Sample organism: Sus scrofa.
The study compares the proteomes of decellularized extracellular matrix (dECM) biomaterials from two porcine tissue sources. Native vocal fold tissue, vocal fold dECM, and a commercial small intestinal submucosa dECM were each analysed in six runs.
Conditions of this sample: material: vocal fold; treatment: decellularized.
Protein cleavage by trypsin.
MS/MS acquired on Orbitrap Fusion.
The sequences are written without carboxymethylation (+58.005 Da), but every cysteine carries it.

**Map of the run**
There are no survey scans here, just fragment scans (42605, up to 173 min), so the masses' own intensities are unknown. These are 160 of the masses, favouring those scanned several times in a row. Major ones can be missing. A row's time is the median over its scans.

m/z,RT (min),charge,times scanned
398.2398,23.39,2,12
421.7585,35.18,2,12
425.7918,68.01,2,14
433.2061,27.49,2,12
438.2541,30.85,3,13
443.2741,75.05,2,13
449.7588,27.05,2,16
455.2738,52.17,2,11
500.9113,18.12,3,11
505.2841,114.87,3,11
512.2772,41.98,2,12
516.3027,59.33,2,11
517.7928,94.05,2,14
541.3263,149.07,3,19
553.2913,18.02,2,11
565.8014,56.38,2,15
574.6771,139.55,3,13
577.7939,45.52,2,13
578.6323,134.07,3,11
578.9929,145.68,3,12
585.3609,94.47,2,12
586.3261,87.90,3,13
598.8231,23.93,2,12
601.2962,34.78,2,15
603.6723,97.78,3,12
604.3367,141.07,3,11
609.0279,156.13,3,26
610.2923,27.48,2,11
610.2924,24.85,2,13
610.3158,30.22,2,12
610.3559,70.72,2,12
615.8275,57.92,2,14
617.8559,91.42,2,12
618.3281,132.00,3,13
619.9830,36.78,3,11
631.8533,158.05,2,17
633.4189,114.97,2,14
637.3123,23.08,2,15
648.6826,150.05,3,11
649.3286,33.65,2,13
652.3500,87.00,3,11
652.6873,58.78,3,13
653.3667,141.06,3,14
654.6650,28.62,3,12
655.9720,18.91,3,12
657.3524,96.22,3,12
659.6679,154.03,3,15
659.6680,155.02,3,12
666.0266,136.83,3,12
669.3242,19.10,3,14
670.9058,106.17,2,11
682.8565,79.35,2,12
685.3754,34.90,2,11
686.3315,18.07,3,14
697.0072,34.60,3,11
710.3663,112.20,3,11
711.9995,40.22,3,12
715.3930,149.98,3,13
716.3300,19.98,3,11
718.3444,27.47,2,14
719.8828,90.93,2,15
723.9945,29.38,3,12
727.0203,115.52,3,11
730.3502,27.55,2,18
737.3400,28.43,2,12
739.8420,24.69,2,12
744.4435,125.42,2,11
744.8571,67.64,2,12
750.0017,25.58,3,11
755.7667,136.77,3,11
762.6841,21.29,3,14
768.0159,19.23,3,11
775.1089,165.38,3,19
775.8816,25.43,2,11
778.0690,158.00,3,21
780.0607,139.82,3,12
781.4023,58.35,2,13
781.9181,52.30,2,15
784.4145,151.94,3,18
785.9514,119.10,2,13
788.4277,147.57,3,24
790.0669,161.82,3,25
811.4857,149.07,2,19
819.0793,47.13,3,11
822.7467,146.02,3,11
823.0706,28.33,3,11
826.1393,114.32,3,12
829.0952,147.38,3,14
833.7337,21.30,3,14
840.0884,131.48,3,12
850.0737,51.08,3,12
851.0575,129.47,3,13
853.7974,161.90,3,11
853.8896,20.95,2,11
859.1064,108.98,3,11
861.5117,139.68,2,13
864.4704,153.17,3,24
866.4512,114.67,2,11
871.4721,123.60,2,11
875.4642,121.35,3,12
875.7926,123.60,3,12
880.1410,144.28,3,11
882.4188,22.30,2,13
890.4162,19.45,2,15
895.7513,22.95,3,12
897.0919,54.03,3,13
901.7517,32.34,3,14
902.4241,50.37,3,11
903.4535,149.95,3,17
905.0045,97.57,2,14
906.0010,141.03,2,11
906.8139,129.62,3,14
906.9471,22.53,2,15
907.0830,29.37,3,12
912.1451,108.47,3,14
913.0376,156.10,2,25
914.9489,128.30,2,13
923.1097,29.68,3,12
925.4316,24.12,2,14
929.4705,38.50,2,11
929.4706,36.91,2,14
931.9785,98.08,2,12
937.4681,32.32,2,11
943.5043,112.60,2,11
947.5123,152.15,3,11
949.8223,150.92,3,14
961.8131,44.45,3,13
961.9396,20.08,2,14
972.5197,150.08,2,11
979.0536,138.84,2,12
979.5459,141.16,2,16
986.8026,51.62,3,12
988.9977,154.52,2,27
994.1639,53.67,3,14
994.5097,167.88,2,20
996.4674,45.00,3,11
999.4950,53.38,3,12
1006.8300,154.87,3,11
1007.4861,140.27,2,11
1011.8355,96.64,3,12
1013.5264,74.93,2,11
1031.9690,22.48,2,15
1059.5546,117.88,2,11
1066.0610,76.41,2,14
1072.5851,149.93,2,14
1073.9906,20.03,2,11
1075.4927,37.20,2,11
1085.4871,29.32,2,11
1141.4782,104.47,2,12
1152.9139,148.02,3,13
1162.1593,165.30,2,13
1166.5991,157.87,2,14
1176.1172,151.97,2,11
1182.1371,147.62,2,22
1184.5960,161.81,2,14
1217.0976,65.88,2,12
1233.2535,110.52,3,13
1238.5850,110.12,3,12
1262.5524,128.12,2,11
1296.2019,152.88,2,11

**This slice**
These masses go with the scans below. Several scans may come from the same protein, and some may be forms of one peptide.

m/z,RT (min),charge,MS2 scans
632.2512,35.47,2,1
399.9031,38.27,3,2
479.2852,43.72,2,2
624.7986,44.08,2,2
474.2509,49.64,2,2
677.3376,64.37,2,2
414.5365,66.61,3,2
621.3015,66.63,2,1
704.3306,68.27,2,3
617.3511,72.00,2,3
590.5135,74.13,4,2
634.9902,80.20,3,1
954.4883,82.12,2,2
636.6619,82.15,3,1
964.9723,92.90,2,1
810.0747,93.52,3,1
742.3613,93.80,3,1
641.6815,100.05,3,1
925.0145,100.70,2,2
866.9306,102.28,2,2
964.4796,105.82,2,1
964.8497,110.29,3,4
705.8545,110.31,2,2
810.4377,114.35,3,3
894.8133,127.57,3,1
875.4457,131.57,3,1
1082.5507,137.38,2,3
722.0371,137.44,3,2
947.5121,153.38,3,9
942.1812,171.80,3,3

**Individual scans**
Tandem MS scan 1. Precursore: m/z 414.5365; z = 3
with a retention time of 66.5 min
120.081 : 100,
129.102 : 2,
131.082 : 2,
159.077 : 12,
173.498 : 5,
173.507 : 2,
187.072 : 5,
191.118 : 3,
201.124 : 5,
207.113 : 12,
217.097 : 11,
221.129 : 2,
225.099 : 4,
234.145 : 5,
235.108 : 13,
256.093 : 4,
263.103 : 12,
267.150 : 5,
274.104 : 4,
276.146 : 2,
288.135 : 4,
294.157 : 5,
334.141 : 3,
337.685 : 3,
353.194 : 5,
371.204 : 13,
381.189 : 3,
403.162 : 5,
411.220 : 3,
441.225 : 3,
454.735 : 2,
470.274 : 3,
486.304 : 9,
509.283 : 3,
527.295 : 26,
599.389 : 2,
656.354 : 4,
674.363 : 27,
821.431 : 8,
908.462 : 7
Best candidate: FDASFFGVHSK, 99%
From: Fatty acid synthase (FASN, A0A8D1BP89)
Explained peaks:
  120.08 imm F
  129.10 y1-18
  131.08 int(AS-28)
  159.08 int(AS)
  187.07 int(DA)
  225.10 int(HS)
  234.15 y2
  235.11 a2
  256.09 int(DAS-18)
  263.10 b2
  274.10 int(DAS)
  294.16 int(GVH)
  334.14 b3
  337.69 y6^2
  353.19 y3-18
  371.20 y3
  381.19 int(GVHS)
  403.16 b4-18
  411.22 y7^2
  441.23 int(FGVH)
  454.74 y8^2
  470.27 y4
  509.28 y5-18
  527.30 y5
  656.35 y6-18
  674.36 y6
  821.43 y7
  908.46 y8

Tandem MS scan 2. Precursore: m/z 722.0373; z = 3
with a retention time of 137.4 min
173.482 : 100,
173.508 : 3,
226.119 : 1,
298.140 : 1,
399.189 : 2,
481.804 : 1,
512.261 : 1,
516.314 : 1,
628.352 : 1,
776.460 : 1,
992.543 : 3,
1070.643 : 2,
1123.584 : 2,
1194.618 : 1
Best candidate: DTVTISGPQAAMSEFLQQLK, 90%
From: Fatty acid synthase (FASN, A0A8D1BP89)
Explained peaks:
  298.14 b3-18
  399.19 b4-18
  516.31 y4
  776.46 y6
  992.54 y8
  1123.58 y9
  1194.62 y10

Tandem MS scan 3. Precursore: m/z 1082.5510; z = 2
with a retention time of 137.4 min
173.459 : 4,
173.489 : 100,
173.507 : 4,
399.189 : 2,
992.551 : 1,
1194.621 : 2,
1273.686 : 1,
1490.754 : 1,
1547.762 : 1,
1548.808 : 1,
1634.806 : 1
Best candidate: DTVTISGPQAAMSEFLQQLK, 90%
From: Fatty acid synthase (FASN, A0A8D1BP89)
Explained peaks:
  399.19 b4-18
  992.55 y8
  1194.62 y10
  1490.75 y13
  1547.76 y14
  1634.81 y15

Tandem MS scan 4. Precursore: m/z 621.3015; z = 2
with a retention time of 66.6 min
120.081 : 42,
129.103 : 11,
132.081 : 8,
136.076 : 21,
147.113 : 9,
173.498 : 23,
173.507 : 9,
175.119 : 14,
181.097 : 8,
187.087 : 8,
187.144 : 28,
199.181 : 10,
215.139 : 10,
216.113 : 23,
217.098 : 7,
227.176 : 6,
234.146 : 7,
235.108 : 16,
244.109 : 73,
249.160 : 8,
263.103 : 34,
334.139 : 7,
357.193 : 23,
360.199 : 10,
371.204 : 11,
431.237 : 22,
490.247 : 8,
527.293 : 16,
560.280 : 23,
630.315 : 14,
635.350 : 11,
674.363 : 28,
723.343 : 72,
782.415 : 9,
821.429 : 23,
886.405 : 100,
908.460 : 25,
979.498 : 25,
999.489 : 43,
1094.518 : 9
Same neutral mass as scan 1, at another charge and at about the same time. Recurring here: that scan's b2, b3, y2, y3, y5, y6, y7 and y8.
Best candidate: FDASFFGVHSK, 99%
From: Fatty acid synthase (FASN, A0A8D1BP89)
Explained peaks:
  120.08 imm F
  129.10 y1-18
  147.11 y1
  234.15 y2
  235.11 a2
  263.10 b2
  334.14 b3
  371.20 y3
  490.25 y9^2
  527.29 y5
  674.36 y6
  821.43 y7
  908.46 y8
  979.50 y9
  1094.52 y10

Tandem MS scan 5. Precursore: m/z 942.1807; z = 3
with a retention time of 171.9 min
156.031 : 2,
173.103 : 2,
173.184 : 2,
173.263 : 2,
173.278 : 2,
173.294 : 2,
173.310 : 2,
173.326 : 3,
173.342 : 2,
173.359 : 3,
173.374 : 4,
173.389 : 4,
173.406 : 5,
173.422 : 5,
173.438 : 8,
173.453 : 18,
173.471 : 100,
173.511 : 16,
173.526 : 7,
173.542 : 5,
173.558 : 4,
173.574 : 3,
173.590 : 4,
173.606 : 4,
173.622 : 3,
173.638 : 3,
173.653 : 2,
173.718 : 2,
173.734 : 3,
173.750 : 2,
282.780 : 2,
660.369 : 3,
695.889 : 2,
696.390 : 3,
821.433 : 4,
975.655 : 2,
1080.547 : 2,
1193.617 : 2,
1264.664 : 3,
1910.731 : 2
Best candidate: ALGGVGPVDLLVNNAAVALMQPFLDTTK, 60%
From: Carbonyl reductase [NADPH] 2 (CBR2, Q29529), if the peptide is right
Explained peaks:
  821.43 y7
  1080.55 y9
  1193.62 y10
  1264.66 y11

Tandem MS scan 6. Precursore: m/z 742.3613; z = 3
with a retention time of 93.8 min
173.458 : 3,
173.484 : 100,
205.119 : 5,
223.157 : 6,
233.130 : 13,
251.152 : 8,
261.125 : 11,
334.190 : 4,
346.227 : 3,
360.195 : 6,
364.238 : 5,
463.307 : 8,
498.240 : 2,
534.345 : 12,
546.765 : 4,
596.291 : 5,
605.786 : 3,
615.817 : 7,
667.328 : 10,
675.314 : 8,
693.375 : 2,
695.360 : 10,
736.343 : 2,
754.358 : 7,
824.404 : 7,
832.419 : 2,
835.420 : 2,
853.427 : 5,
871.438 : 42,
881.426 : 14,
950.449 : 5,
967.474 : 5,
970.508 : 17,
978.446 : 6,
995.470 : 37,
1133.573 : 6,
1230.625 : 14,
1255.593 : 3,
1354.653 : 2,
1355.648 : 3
Best candidate: HIIVACEGNPYVPVHFDASV, 99%
From: Ribonuclease pancreatic (RNASE1, P61823, Bos taurus), a common contaminant
Explained peaks:
  205.12 y2
  223.16 a2
  233.13 int(PY-28)
  251.15 b2
  261.13 int(PY)
  334.19 int(PVH)
  346.23 b3-18
  360.20 int(PYV)
  364.24 b3
  463.31 b4
  498.24 b9^2
  534.35 b5
  546.77 b10^2
  596.29 int(PVHFD)
  615.82 y11^2
  667.33 int(PVHFDA)
  675.31 y6
  693.38 int(PYVPVH)
  695.36 b6
  824.40 b7
  835.42 b15-18^2
  853.43 y8-18
  871.44 y8
  881.43 b8
  967.47 a9
  970.51 y9
  978.45 b9-17
  995.47 b9
  1133.57 y10
  1230.63 y11
  1255.59 b11
  1354.65 b12
  1355.65 b12 M+1

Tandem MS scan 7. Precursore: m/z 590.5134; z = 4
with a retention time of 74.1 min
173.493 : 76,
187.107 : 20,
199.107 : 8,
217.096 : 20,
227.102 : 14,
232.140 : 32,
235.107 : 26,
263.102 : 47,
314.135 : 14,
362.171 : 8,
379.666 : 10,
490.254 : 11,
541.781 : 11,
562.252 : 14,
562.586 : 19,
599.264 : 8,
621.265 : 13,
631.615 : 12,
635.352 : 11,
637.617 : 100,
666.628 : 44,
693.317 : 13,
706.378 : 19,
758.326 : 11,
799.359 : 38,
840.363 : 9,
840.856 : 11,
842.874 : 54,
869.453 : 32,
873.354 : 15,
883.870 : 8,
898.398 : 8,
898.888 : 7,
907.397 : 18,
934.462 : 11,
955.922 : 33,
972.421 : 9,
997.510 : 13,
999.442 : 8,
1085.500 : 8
Best candidate: FDVSPESPDHYLVDHCIDGR, 99%
From: Fatty acid synthase (FASN, A0A8D1BP89)
Explained peaks:
  187.11 int(VS)
  199.11 int(PE-28)
  227.10 int(PE)
  232.14 y2
  235.11 a2
  263.10 b2
  314.14 int(SPE)
  362.17 b3
  379.67 y6^2
  562.25 y14^3
  562.59 y14^3 M+1
  621.27 y5
  637.62 y16^3
  666.63 y17^3
  693.32 y11^2
  758.33 y6
  799.36 y13^2
  842.87 y14^2
  873.35 y7
  898.40 y15-18^2
  898.89 y15-17^2
  907.40 y15^2
  955.92 y16^2
  972.42 y8
  999.44 y17^2
  1085.50 y9

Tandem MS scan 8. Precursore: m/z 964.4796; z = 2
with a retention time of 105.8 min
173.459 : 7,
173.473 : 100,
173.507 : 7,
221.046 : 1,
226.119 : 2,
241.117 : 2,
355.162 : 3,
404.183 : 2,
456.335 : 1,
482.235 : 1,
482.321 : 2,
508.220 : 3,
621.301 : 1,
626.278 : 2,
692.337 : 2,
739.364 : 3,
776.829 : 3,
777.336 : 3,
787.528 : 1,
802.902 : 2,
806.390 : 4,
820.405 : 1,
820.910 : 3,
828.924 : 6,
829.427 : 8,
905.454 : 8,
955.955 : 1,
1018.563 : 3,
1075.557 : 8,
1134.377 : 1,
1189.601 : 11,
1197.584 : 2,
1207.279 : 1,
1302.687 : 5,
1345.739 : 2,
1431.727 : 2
Best candidate: VGDPQELNGIVNALCATR, 99%
From: Fatty acid synthase (FASN, A0A8D1BP89)
Explained peaks:
  355.16 int(PQE)
  508.22 y4
  621.30 y5
  626.28 b6
  692.34 y6
  739.36 b7
  806.39 y7
  820.41 y15-17^2
  820.91 y15-17^2 M+1
  828.92 y15^2
  829.43 y15^2 M+1
  905.45 y8
  1075.56 y10
  1189.60 y11
  1302.69 y12
  1431.73 y13

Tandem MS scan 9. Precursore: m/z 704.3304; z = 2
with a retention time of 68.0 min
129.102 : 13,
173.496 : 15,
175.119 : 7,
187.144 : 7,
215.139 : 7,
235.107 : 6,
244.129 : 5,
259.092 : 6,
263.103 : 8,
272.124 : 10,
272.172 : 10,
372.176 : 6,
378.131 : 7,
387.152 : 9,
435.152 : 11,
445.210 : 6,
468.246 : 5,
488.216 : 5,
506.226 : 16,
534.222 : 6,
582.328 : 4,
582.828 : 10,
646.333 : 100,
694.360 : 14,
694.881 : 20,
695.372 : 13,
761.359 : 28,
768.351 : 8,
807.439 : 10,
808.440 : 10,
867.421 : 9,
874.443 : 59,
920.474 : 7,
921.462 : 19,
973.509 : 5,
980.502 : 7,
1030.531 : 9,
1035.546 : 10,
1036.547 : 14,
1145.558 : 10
Best candidate: FDDGVLDPNYPR, 99%
From: Vitronectin (VTN, P48819)
Explained peaks:
  175.12 y1
  235.11 a2
  263.10 b2
  272.12 int(DGV)
  272.17 y2
  372.18 y6-18^2
  378.13 b3
  387.15 int(DDGV)
  435.15 b4
  506.23 a5
  534.22 b5
  646.33 y5
  761.36 y6
  874.44 y7
  973.51 y8
  1030.53 y9
  1145.56 y10

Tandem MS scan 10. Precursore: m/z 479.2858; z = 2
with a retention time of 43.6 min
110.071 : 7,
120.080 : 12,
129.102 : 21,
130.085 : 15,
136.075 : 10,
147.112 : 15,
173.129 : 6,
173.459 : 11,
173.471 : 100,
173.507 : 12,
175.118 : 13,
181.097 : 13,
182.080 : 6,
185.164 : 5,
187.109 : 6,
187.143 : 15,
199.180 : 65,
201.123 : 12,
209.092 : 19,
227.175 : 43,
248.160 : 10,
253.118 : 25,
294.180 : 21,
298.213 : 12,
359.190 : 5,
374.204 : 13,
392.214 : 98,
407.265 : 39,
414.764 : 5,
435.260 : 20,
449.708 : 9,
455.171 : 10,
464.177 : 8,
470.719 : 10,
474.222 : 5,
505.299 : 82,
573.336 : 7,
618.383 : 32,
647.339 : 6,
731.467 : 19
Best candidate: EPLLIGSTK, 99%
From: Fatty acid synthase (FASN, A0A8D1BP89)
Explained peaks:
  129.10 y1-18
  130.09 y1-17
  147.11 y1
  209.09 b2-18
  248.16 y2
  359.19 int(IGST)
  374.20 y4-18
  392.21 y4
  414.76 y8^2
  435.26 b4-18
  505.30 y5
  618.38 y6
  731.47 y7

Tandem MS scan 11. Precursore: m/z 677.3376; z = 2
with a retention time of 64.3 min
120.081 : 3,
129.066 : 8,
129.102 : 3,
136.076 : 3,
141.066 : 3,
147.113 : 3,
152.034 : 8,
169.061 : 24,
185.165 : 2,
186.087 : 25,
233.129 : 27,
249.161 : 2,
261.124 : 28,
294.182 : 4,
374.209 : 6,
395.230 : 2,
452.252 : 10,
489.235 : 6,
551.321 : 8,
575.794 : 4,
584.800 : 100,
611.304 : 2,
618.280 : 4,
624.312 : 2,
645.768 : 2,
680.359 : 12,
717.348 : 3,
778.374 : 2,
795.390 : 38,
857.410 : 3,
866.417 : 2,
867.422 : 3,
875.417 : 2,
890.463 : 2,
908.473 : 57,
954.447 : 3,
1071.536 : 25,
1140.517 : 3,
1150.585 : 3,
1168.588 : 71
Best candidate: GQPYIDEVGTFK, 99%
From: Myelin protein P0 (MPZ, A0A8W4FDQ1)
Explained peaks:
  120.08 imm F
  129.10 y1-18
  136.08 imm Y
  147.11 y1
  169.06 b2-17
  186.09 b2
  233.13 int(PY-28)
  261.12 int(PY)
  294.18 y2
  374.21 int(PYI)
  395.23 y3
  452.25 y4
  489.24 int(PYID)
  551.32 y5
  575.79 y10-18^2
  584.80 y10^2
  618.28 int(PYIDE)
  680.36 y6
  717.35 int(PYIDEV)
  795.39 y7
  890.46 y8-18
  908.47 y8
  1071.54 y9
  1150.59 y10-18
  1168.59 y10

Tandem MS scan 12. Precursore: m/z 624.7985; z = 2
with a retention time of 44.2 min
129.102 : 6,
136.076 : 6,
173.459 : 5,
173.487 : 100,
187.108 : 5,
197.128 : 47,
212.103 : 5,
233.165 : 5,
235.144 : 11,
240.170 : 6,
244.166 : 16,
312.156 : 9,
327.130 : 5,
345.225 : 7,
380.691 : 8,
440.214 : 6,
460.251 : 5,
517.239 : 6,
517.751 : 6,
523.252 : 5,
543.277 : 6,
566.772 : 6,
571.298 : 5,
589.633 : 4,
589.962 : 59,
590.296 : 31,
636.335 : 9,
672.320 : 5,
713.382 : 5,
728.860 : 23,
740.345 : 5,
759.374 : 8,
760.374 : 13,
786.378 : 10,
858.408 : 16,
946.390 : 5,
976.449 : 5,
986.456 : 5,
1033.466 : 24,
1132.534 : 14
Best candidate: VYQWESPDPK, 90%
From: Fatty acid synthase (FASN, A0A8D1BP89)
Explained peaks:
  129.10 y1-18
  136.08 imm Y
  235.14 a2
  244.17 y2
  543.28 y5
  672.32 y6
  986.46 y8

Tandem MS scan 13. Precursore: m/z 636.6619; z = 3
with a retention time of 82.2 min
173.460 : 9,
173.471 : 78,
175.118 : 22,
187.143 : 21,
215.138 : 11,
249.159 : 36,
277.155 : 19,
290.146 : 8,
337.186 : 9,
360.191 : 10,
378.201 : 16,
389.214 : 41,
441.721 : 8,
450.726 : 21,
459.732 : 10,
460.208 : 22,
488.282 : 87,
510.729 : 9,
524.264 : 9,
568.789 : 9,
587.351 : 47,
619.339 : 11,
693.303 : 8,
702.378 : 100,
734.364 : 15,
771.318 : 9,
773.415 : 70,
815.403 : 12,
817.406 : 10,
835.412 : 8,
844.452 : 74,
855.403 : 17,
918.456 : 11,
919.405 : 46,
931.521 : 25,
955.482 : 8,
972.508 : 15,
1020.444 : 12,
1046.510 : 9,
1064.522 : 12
Best candidate: LYTLQDTTQAADVVVDR, 99%
From: Fatty acid synthase (FASN, A0A8D1BP89)
Explained peaks:
  175.12 y1
  187.14 int(TL-28)
  215.14 int(TL)
  249.16 a2
  277.16 b2
  290.15 y2
  360.19 b3-18
  378.20 b3
  389.21 y3
  488.28 y4
  587.35 y5
  619.34 b5
  702.38 y6
  734.36 b6
  773.42 y7
  817.41 b7-18
  835.41 b7
  844.45 y8
  918.46 b8-18
  955.48 y9-17
  972.51 y9
  1046.51 b9-18
  1064.52 b9

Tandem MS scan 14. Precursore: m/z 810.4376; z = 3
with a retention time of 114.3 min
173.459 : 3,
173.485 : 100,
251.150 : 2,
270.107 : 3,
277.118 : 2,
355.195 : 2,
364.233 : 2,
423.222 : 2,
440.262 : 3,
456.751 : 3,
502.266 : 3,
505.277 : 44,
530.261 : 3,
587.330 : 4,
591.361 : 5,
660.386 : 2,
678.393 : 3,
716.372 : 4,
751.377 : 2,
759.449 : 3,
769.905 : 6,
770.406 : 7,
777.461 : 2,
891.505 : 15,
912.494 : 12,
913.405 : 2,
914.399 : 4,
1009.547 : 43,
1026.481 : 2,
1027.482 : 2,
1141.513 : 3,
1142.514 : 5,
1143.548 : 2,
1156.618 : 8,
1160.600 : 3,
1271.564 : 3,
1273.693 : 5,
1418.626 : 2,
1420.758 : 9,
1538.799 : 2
Best candidate: LHLAGVSVNPN[+0.9840]GLFPPVEFPAPR, 95%
From: Fatty acid synthase (FASN, A0A8D1BP89)
Explained peaks:
  251.15 b2
  270.11 int(PN[+0.9840]G)
  277.12 int(EF)
  364.23 b3
  423.22 int(PPVE)
  440.26 y4
  456.75 y8^2
  505.28 y9^2
  530.26 int(PN[+0.9840]GLF)
  587.33 y5
  591.36 b6
  660.39 b7-18
  678.39 b7
  716.37 y6
  759.45 b8-18
  769.91 y14^2
  770.41 y14^2 M+1
  777.46 b8
  891.51 b9
  912.49 y8
  1009.55 y9
  1156.62 y10
  1160.60 b12
  1273.69 b13
  1420.76 b14
  1538.80 y14

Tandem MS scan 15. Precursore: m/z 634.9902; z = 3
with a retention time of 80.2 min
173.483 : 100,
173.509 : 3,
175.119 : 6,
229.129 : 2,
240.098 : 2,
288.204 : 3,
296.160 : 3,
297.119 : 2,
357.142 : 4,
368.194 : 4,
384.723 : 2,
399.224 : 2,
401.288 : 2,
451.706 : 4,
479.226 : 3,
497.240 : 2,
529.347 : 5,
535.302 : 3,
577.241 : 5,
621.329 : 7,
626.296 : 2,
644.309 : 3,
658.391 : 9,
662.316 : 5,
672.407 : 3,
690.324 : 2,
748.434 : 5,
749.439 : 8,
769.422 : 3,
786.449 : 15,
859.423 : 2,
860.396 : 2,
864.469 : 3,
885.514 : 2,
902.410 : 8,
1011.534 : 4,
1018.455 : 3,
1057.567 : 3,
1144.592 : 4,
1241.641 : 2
Best candidate: EQGVTFPSGDVQEQLIR, 99%
From: Fatty acid synthase (FASN, A0A8D1BP89)
Explained peaks:
  175.12 y1
  240.10 b2-18
  288.20 y2
  297.12 b3-18
  357.14 int(PSGD)
  384.72 y6-18^2
  401.29 y3
  497.24 b5-18
  529.35 y4
  621.33 y11^2
  644.31 b6-18
  658.39 y5
  662.32 b6
  769.42 y6-17
  786.45 y6
  885.51 y7
  1018.46 b10
  1057.57 y9
  1144.59 y10
  1241.64 y11

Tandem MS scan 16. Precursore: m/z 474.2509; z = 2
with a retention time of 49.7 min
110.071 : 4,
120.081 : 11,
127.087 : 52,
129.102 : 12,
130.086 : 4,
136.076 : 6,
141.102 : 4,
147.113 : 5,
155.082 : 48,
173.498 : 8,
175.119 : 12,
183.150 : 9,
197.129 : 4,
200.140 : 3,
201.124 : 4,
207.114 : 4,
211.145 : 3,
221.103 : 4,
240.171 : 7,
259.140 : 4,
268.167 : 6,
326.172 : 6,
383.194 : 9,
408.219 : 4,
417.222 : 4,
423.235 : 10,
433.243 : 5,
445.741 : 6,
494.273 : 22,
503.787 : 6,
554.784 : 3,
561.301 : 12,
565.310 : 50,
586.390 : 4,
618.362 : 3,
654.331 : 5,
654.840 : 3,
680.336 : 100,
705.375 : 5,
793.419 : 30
Best candidate: GPIDAAFTR, 99%
From: Vitronectin (VTN, P48819)
Explained peaks:
  120.08 imm F
  127.09 a2
  155.08 b2
  175.12 y1
  183.15 int(PI-28)
  211.15 int(PI)
  240.17 a3
  259.14 y2-17
  268.17 b3
  326.17 int(PID)
  383.19 b4
  423.24 y3
  445.74 y8^2
  494.27 y4
  565.31 y5
  654.33 b7-18
  680.34 y6
  793.42 y7

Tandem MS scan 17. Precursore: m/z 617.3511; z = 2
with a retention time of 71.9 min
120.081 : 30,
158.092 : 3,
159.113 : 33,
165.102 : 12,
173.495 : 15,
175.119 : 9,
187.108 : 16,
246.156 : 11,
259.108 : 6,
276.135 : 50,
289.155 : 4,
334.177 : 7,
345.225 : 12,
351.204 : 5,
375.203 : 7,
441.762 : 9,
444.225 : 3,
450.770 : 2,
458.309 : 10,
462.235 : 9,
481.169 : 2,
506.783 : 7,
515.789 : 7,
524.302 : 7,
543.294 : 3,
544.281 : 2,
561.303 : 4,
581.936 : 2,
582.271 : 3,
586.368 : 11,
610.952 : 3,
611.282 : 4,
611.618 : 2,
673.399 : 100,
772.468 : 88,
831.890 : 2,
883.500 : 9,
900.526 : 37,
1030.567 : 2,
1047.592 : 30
Best candidate: SVFQVSQIVAR, 99%
From: Carbonyl reductase [NADPH] 2 (CBR2, Q29529)
Explained peaks:
  120.08 imm F
  158.09 y1-17
  159.11 a2
  175.12 y1
  187.11 b2
  246.16 y2
  276.14 int(FQ)
  334.18 b3
  345.23 y3
  375.20 int(VFQ)
  441.76 y8-18^2
  444.23 b4-18
  450.77 y8^2
  458.31 y4
  462.24 b4
  515.79 y9-17^2
  524.30 y9^2
  543.29 b5-18
  544.28 b5-17
  561.30 b5
  586.37 y5
  673.40 y6
  772.47 y7
  883.50 y8-17
  900.53 y8
  1030.57 y9-17
  1047.59 y9

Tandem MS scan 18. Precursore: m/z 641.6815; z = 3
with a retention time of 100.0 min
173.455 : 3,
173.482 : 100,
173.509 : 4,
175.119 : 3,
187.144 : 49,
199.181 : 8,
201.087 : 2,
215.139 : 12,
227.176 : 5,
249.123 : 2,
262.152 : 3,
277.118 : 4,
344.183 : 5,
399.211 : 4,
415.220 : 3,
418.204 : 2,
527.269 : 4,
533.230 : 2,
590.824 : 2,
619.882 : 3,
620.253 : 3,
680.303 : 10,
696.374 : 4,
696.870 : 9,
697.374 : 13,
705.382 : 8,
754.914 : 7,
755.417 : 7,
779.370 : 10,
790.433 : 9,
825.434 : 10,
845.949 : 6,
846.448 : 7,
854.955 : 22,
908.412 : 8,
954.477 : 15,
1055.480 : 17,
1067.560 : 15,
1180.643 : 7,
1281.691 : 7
Best candidate: TLEAVQTLLEQGLQHSR, 99%
From: Fatty acid synthase (FASN, A0A8D1BP89)
Explained peaks:
  175.12 y1
  187.14 a2
  199.18 int(LL-28)
  201.09 int(EA)
  215.14 b2
  227.18 int(LL)
  262.15 y2
  344.18 b3
  399.21 y3
  415.22 b4
  527.27 y4
  590.82 y10^2
  696.37 y12-18^2
  696.87 y12-17^2
  697.37 y6
  705.38 y12^2
  754.91 y13^2
  755.42 y13^2 M+1
  790.43 y14^2
  825.43 y7
  845.95 y15-18^2
  846.45 y15-17^2
  854.96 y15^2
  954.48 y8
  1067.56 y9
  1180.64 y10
  1281.69 y11

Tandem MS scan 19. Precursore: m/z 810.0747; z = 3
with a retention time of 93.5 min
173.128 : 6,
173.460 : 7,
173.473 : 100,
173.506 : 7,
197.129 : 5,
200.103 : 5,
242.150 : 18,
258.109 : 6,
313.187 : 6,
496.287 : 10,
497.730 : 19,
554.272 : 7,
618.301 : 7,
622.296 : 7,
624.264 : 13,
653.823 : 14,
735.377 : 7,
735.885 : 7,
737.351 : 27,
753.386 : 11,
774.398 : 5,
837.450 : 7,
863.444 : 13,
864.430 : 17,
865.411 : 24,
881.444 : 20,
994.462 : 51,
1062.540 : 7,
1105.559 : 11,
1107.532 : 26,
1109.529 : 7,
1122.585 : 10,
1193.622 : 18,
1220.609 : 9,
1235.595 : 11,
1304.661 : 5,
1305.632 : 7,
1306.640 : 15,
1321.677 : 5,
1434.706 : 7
Best candidate: no peptide assigned

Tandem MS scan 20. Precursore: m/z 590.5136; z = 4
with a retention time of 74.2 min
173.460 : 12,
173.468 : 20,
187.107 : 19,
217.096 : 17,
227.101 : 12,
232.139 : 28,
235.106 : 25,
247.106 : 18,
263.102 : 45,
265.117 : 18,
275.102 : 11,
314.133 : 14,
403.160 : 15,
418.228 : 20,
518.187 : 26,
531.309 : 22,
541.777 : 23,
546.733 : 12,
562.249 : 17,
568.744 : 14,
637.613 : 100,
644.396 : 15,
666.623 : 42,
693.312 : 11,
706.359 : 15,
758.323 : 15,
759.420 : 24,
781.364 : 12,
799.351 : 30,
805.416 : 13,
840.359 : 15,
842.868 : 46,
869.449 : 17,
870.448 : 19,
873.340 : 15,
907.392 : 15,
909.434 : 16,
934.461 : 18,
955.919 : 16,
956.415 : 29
Same precursor as scan 7 and at about the same time. Shared peaks include that scan's y11^2, y13^2, y14^2, y14^3, y15^2, y16^2, y16^3 and y17^3.
Best candidate: FDVSPESPDHYLVDHCIDGR, 99%
From: Fatty acid synthase (FASN, A0A8D1BP89)
Explained peaks:
  187.11 int(VS)
  227.10 int(PE)
  232.14 y2
  235.11 a2
  263.10 b2
  314.13 int(SPE)
  562.25 y14^3
  637.61 y16^3
  666.62 y17^3
  693.31 y11^2
  758.32 y6
  799.35 y13^2
  842.87 y14^2
  873.34 y7
  907.39 y15^2
  955.92 y16^2
  956.42 y16^2 M+1

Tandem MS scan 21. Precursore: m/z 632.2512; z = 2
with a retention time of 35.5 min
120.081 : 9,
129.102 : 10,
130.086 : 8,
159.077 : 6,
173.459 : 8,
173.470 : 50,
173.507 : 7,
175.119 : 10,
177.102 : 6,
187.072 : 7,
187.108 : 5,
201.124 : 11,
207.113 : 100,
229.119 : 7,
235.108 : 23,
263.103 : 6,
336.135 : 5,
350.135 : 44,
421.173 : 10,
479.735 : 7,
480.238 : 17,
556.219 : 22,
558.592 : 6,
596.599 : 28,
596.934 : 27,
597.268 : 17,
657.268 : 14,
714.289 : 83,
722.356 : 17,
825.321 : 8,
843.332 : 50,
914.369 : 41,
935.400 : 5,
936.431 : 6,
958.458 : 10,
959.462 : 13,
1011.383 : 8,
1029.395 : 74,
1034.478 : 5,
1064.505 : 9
Best candidate: SFDAEGTGYCR, 99%
From: Fatty acid synthase (FASN, A0A8D1BP89)
Explained peaks:
  120.08 imm F
  159.08 int(GT)
  175.12 y1
  187.07 int(DA)
  207.11 a2
  235.11 b2
  263.10 int(FD)
  336.14 y2
  350.14 b3
  421.17 b4
  556.22 y4
  657.27 y5
  714.29 y6
  825.32 y7-18
  843.33 y7
  914.37 y8
  1011.38 y9-18
  1029.40 y9

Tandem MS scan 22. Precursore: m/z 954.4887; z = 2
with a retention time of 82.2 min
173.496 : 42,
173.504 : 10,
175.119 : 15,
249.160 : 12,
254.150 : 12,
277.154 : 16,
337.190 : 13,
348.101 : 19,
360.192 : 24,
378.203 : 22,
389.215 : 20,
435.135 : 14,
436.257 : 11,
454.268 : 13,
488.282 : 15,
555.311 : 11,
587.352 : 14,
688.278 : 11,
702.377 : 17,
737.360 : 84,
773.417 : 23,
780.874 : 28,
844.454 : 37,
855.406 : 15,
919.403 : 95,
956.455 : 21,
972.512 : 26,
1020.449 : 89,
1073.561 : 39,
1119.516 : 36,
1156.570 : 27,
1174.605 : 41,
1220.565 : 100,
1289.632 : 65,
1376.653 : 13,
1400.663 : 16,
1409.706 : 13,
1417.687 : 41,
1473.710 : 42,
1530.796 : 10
Same neutral mass as scan 13, in a different charge state and at about the same time. The peaks in common include scan 13's y1, y3, y4, y5, y6, y7, y8 and y9.
Best candidate: LYTLQDTTQAADVVVDR, 99%
From: Fatty acid synthase (FASN, A0A8D1BP89)
Explained peaks:
  175.12 y1
  249.16 a2
  277.15 b2
  360.19 b3-18
  378.20 b3
  389.22 y3
  488.28 y4
  587.35 y5
  702.38 y6
  773.42 y7
  844.45 y8
  972.51 y9
  1073.56 y10
  1174.61 y11
  1289.63 y12
  1400.66 y13-17
  1417.69 y13
Probable second peptide in the scan: CWSPGVTVTPEM[+15.9949]CPIR (2+, m/z 954.42): b2 348.10, b3 435.14, b6 688.28, y7 919.40, y8 1020.45, y9 1119.52, y10 1220.57, y12 1376.65, y13 1473.71

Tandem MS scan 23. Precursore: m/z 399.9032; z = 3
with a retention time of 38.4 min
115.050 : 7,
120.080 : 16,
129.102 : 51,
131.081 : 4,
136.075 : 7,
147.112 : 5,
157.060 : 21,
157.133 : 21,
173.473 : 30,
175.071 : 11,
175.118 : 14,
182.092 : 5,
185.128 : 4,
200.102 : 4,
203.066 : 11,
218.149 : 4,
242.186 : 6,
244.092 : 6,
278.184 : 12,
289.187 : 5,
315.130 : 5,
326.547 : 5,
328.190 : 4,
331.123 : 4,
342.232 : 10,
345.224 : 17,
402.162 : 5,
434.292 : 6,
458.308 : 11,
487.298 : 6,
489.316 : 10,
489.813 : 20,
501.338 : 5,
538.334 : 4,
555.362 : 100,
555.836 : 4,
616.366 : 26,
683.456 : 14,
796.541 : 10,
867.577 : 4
Best candidate: SDQALKPLGLR, 99%
From: Fatty acid synthase (FASN, A0A8D1BP89)
Explained peaks:
  157.13 int(AL-28)
  175.07 a2
  175.12 y1
  185.13 int(AL)
  200.10 int(QA)
  203.07 b2
  242.19 int(LK)
  244.09 int(DQ)
  278.18 y5^2
  315.13 int(DQA)
  331.12 b3
  342.23 y6^2
  345.22 y3
  402.16 b4
  434.29 y8^2
  458.31 y4
  489.81 y9-17^2
  538.33 y5-17
  555.36 y5
  555.84 y10^2
  683.46 y6
  796.54 y7
  867.58 y8

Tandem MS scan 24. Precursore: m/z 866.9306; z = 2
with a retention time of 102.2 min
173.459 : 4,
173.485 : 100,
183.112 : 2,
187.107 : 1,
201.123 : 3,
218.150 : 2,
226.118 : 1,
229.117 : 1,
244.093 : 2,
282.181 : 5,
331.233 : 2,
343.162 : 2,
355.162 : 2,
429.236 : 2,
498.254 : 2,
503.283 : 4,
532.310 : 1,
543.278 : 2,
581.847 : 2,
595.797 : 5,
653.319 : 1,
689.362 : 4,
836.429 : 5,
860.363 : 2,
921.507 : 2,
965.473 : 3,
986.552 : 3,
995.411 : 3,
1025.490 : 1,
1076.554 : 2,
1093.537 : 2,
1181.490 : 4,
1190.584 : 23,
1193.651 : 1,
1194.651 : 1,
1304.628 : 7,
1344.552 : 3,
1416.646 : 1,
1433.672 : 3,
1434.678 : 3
Best candidate: LSVENPQEFWGDIAK, 99%
From: Propionate--CoA ligase (ACSS2, A0A8D1WY44)
Explained peaks:
  183.11 b2-18
  201.12 b2
  218.15 y2
  282.18 b3-18
  331.23 y3
  343.16 int(VEN)
  355.16 int(PQE)
  429.24 b4
  503.28 y5
  543.28 b5
  595.80 y10^2
  689.36 y6
  836.43 y7
  965.47 y8
  1093.54 y9
  1190.58 y10
  1304.63 y11
  1416.65 y12-17
  1433.67 y12
  1434.68 y12 M+1
Probable second peptide in the scan: DAGFYWCLTNEDSR (2+, m/z 867.86): b3 244.09, y8 995.41, y9 1181.49, y10 1344.55

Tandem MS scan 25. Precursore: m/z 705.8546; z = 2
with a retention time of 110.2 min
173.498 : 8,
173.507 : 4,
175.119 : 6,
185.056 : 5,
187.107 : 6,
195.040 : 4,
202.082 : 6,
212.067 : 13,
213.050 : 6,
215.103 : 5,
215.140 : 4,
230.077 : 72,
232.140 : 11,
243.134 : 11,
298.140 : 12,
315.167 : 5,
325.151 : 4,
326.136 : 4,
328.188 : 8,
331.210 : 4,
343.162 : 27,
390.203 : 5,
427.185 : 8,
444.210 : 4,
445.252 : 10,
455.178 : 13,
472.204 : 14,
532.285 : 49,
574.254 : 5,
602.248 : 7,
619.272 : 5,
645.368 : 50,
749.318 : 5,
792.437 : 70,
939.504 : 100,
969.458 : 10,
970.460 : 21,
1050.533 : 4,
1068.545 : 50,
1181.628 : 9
Best candidate: DNLEFFLSNVGR, 99%
From: Fatty acid synthase (FASN, A0A8D1BP89)
Explained peaks:
  175.12 y1
  202.08 a2
  212.07 b2-18
  213.05 b2-17
  215.14 int(LE-28)
  230.08 b2
  232.14 y2
  243.13 int(LE)
  315.17 a3
  325.15 b3-18
  326.14 b3-17
  331.21 y3
  343.16 b3
  390.20 int(LEF)
  444.21 a4
  445.25 y4
  455.18 b4-17
  472.20 b4
  532.29 y5
  602.25 b5-17
  619.27 b5
  645.37 y6
  749.32 b6-17
  792.44 y7
  939.50 y8
  1050.53 y9-18
  1068.55 y9
  1181.63 y10

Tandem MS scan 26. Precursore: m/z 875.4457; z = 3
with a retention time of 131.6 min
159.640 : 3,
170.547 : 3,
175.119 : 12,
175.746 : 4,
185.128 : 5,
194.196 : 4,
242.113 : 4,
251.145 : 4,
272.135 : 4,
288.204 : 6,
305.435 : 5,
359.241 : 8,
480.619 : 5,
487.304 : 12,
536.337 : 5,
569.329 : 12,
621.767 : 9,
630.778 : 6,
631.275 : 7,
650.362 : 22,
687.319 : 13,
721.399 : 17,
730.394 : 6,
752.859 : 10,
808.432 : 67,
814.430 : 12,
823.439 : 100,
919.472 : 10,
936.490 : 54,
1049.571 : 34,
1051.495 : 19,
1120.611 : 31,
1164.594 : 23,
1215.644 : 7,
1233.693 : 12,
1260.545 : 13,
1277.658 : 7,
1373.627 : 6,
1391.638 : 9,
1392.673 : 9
Best candidate: GPSITIDTACSSSLLALQSAYQAIR, 99%
From: Fatty acid synthase (FASN, A0A8D1BP89)
Explained peaks:
  175.12 y1
  185.13 int(LA)
  242.11 b3
  288.20 y2
  359.24 y3
  487.30 y4
  569.33 b6
  650.36 y5
  721.40 y6
  808.43 y7
  919.47 y8-17
  936.49 y8
  1049.57 y9
  1120.61 y10
  1233.69 y11
  1260.55 b13-18
  1373.63 b14-18
  1391.64 b14

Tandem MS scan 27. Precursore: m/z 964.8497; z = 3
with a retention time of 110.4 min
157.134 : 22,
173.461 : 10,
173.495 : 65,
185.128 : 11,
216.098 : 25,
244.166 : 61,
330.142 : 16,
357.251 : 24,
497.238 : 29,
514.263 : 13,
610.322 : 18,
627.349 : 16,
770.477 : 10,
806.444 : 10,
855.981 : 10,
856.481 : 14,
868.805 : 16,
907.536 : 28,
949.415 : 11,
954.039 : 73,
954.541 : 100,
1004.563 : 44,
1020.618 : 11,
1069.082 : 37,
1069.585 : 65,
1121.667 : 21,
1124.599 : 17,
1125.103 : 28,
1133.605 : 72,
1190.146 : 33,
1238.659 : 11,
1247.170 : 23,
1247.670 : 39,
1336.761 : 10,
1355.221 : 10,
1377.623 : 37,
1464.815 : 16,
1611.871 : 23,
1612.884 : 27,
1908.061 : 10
Best candidate: ALSQNLEETPVVFEDVTLHQATILPK, 99%
From: Fatty acid synthase (FASN, A0A8D1BP89)
Explained peaks:
  157.13 a2
  185.13 b2
  216.10 int(SQ)
  244.17 y2
  330.14 int(SQN)
  357.25 y3
  497.24 b5-17
  514.26 b5
  610.32 b6-17
  627.35 b6
  770.48 y7
  806.44 y14^2
  855.98 y15^2
  856.48 y15^2 M+1
  907.54 y8
  954.04 y17^2
  954.54 y17^2 M+1
  1004.56 y18^2
  1020.62 y9
  1069.08 y19^2
  1069.59 y19^2 M+1
  1121.67 y10
  1124.60 y20-18^2
  1125.10 y20-18^2 M+1
  1133.61 y20^2
  1190.15 y21^2
  1238.66 y22-17^2
  1247.17 y22^2
  1247.67 y22^2 M+1
  1464.82 y13
  1611.87 y14
  1612.88 y14 M+1

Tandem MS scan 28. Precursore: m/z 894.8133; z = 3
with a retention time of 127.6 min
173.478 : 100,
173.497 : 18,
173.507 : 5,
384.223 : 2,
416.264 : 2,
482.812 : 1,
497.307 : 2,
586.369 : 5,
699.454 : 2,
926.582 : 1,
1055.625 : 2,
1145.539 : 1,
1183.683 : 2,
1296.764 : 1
Best candidate: AAQLIGTCSQNVAAIQEQVLGLGALR, 90%
From: Hsp70-binding protein 1 (A0A8D1TBQ2)
Explained peaks:
  384.22 b4
  416.26 y4
  497.31 b5
  586.37 y6
  699.45 y7
  926.58 y9
  1055.63 y10
  1145.54 b11
  1183.68 y11
  1296.76 y12

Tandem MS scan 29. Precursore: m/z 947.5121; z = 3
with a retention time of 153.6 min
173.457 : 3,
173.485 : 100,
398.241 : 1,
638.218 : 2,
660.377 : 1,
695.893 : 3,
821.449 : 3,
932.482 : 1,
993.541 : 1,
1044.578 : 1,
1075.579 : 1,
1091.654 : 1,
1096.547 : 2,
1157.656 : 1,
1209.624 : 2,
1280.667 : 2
Best candidate: ALGGVGPVDLLVNNAAVALM[+15.9949]QPFLDTTK, 60%
From: Carbonyl reductase [NADPH] 2 (CBR2, Q29529), if the peptide is right
Explained peaks:
  398.24 b5
  821.45 y7
  932.48 y8-17
  1091.65 b12
  1096.55 y9
  1209.62 y10
  1280.67 y11

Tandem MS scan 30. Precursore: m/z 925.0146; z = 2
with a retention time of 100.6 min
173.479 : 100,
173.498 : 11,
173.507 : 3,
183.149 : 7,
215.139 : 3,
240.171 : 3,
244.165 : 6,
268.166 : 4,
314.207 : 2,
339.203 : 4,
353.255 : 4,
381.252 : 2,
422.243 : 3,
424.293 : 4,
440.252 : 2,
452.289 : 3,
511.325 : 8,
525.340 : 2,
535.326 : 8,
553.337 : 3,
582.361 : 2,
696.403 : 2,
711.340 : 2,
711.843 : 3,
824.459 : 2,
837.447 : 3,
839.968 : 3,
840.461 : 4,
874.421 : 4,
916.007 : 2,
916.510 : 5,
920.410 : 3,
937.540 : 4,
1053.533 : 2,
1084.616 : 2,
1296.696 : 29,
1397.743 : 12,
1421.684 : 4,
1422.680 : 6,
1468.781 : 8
Best candidate: IGPIATPDFIQNAPGLPK, 99%
From: Propionate--CoA ligase (ACSS2, A0A8D1WY44)
Explained peaks:
  240.17 a3
  244.17 y2
  268.17 b3
  339.20 int(GPIA)
  353.26 a4
  381.25 b4
  424.29 a5
  452.29 b5
  511.33 y5
  525.34 a6
  535.33 b6-18
  553.34 b6
  582.36 y6
  696.40 y7
  824.46 y8
  839.97 y16^2
  916.01 precursor-18^2
  916.51 precursor-17^2
  937.54 y9
  1084.62 y10
  1296.70 y12
  1397.74 y13
  1468.78 y14

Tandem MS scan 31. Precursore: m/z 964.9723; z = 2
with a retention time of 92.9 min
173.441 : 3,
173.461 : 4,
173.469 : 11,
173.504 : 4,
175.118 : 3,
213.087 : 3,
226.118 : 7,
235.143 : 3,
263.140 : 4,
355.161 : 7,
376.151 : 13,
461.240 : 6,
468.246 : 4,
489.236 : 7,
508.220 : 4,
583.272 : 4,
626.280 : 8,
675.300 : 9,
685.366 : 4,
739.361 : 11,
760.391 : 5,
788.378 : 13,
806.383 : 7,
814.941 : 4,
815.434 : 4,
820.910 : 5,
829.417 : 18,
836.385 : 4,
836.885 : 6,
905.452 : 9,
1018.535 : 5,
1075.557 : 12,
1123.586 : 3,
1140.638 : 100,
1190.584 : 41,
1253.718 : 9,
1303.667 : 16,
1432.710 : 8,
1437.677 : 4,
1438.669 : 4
Against scan 8, the neutral mass is about 0.99 Da heavier. Recurring here: that scan's b6, b7, y4, y7, y8 and y10. Shifted by that mass, divided by the ion's charge: scan 8's y11 to 1190.58, y12 to 1303.67, y13 to 1432.71, y15^2 to 829.42.
Best candidate: VGDPQELN[+0.9840]GIVNALCATR, 99%
From: Fatty acid synthase (FASN, A0A8D1BP89)
Explained peaks:
  175.12 y1
  213.09 int(DP)
  226.12 int(PQ)
  355.16 int(PQE)
  468.25 int(PQEL)
  508.22 y4
  583.27 int(PQELN[+0.9840])
  626.28 b6
  739.36 b7
  788.38 y7-18
  806.38 y7
  829.42 y15^2
  836.39 b8-18
  905.45 y8
  1018.54 y9
  1075.56 y10
  1190.58 y11
  1303.67 y12
  1432.71 y13

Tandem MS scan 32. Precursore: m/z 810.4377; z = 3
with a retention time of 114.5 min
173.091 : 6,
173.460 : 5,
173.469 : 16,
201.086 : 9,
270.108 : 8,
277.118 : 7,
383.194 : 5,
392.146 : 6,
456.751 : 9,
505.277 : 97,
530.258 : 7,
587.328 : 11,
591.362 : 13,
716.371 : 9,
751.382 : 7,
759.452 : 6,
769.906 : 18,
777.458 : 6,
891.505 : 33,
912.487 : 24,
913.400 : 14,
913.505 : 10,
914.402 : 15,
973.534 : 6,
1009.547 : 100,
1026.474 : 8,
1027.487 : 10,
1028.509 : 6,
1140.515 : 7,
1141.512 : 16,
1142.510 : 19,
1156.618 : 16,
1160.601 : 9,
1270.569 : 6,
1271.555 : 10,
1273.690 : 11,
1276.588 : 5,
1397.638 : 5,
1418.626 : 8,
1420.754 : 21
The same precursor as scan 14 and at about the same time. The peaks in common include scan 14's y5, y6, y8, y8^2, y9, y9^2, y10 and y14^2.
Best candidate: LHLAGVSVNPN[+0.9840]GLFPPVEFPAPR, 85%
From: Fatty acid synthase (FASN, A0A8D1BP89)
Explained peaks:
  270.11 int(PN[+0.9840]G)
  277.12 int(EF)
  383.19 int(PN[+0.9840]GL)
  456.75 y8^2
  505.28 y9^2
  530.26 int(PN[+0.9840]GLF)
  587.33 y5
  591.36 b6
  716.37 y6
  759.45 b8-18
  769.91 y14^2
  777.46 b8
  891.51 b9
  912.49 y8
  1009.55 y9
  1156.62 y10
  1160.60 b12
  1273.69 b13
  1420.75 b14

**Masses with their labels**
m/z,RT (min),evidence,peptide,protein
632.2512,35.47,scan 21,SFDAEGTGYCR,FASN
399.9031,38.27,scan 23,SDQALKPLGLR,FASN
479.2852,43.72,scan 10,EPLLIGSTK,FASN
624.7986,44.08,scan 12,VYQWESPDPK,FASN
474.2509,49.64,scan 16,GPIDAAFTR,VTN
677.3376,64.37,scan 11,GQPYIDEVGTFK,MPZ
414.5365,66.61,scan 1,FDASFFGVHSK,FASN
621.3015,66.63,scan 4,FDASFFGVHSK,FASN
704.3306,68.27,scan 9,FDDGVLDPNYPR,VTN
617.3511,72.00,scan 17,SVFQVSQIVAR,CBR2
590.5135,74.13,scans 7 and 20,FDVSPESPDHYLVDHCIDGR,FASN
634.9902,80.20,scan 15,EQGVTFPSGDVQEQLIR,FASN
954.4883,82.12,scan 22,LYTLQDTTQAADVVVDR,FASN
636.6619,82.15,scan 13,LYTLQDTTQAADVVVDR,FASN
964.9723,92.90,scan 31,VGDPQELN[+0.9840]GIVNALCATR,FASN
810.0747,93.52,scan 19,unlabelled,-
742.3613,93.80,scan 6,HIIVACEGNPYVPVHFDASV,"RNASE1 of Bos taurus, a contaminant"
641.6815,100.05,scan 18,TLEAVQTLLEQGLQHSR,FASN
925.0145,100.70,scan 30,IGPIATPDFIQNAPGLPK,ACSS2
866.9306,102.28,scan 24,LSVENPQEFWGDIAK,ACSS2
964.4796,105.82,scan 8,VGDPQELNGIVNALCATR,FASN
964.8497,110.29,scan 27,ALSQNLEETPVVFEDVTLHQATILPK,FASN
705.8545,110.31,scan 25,DNLEFFLSNVGR,FASN
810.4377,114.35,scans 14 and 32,LHLAGVSVNPN[+0.9840]GLFPPVEFPAPR,FASN
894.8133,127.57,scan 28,AAQLIGTCSQNVAAIQEQVLGLGALR,Hsp70-binding protein 1 (A0A8D1TBQ2)
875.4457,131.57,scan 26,GPSITIDTACSSSLLALQSAYQAIR,FASN
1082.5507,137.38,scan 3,DTVTISGPQAAMSEFLQQLK,FASN
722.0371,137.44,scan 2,DTVTISGPQAAMSEFLQQLK,FASN
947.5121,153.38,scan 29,ALGGVGPVDLLVNNAAVALM[+15.9949]QPFLDTTK (uncertain),"CBR2, if the peptide is right"
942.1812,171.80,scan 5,ALGGVGPVDLLVNNAAVALMQPFLDTTK (uncertain),"CBR2, if the peptide is right"

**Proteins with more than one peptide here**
- Scans 1, 2, 3, 4, 7, 8, 10, 12, 13, 14, 15, 18, 20, 21, 22, 23, 25, 26, 27, 31 and 32: 15 peptides of Fatty acid synthase (FASN, A0A8D1BP89). These scans cover residues 60-70, 152-176, 214-224, 258-274, 299-316, 318-326, 430-446, 523-533, 647-666, 791-825, 864-883, 902-927, 959-968 and 1068-1084 of its 2512 residues.
- Scans 9 and 16: 2 peptides of Vitronectin (VTN, P48819). These scans cover residues 181-189 and 207-218 of its 459 residues.
- Scans 24 and 30: 2 peptides of Propionate--CoA ligase (ACSS2, A0A8D1WY44). These scans cover residues 53-67 and 652-669 of its 714 residues.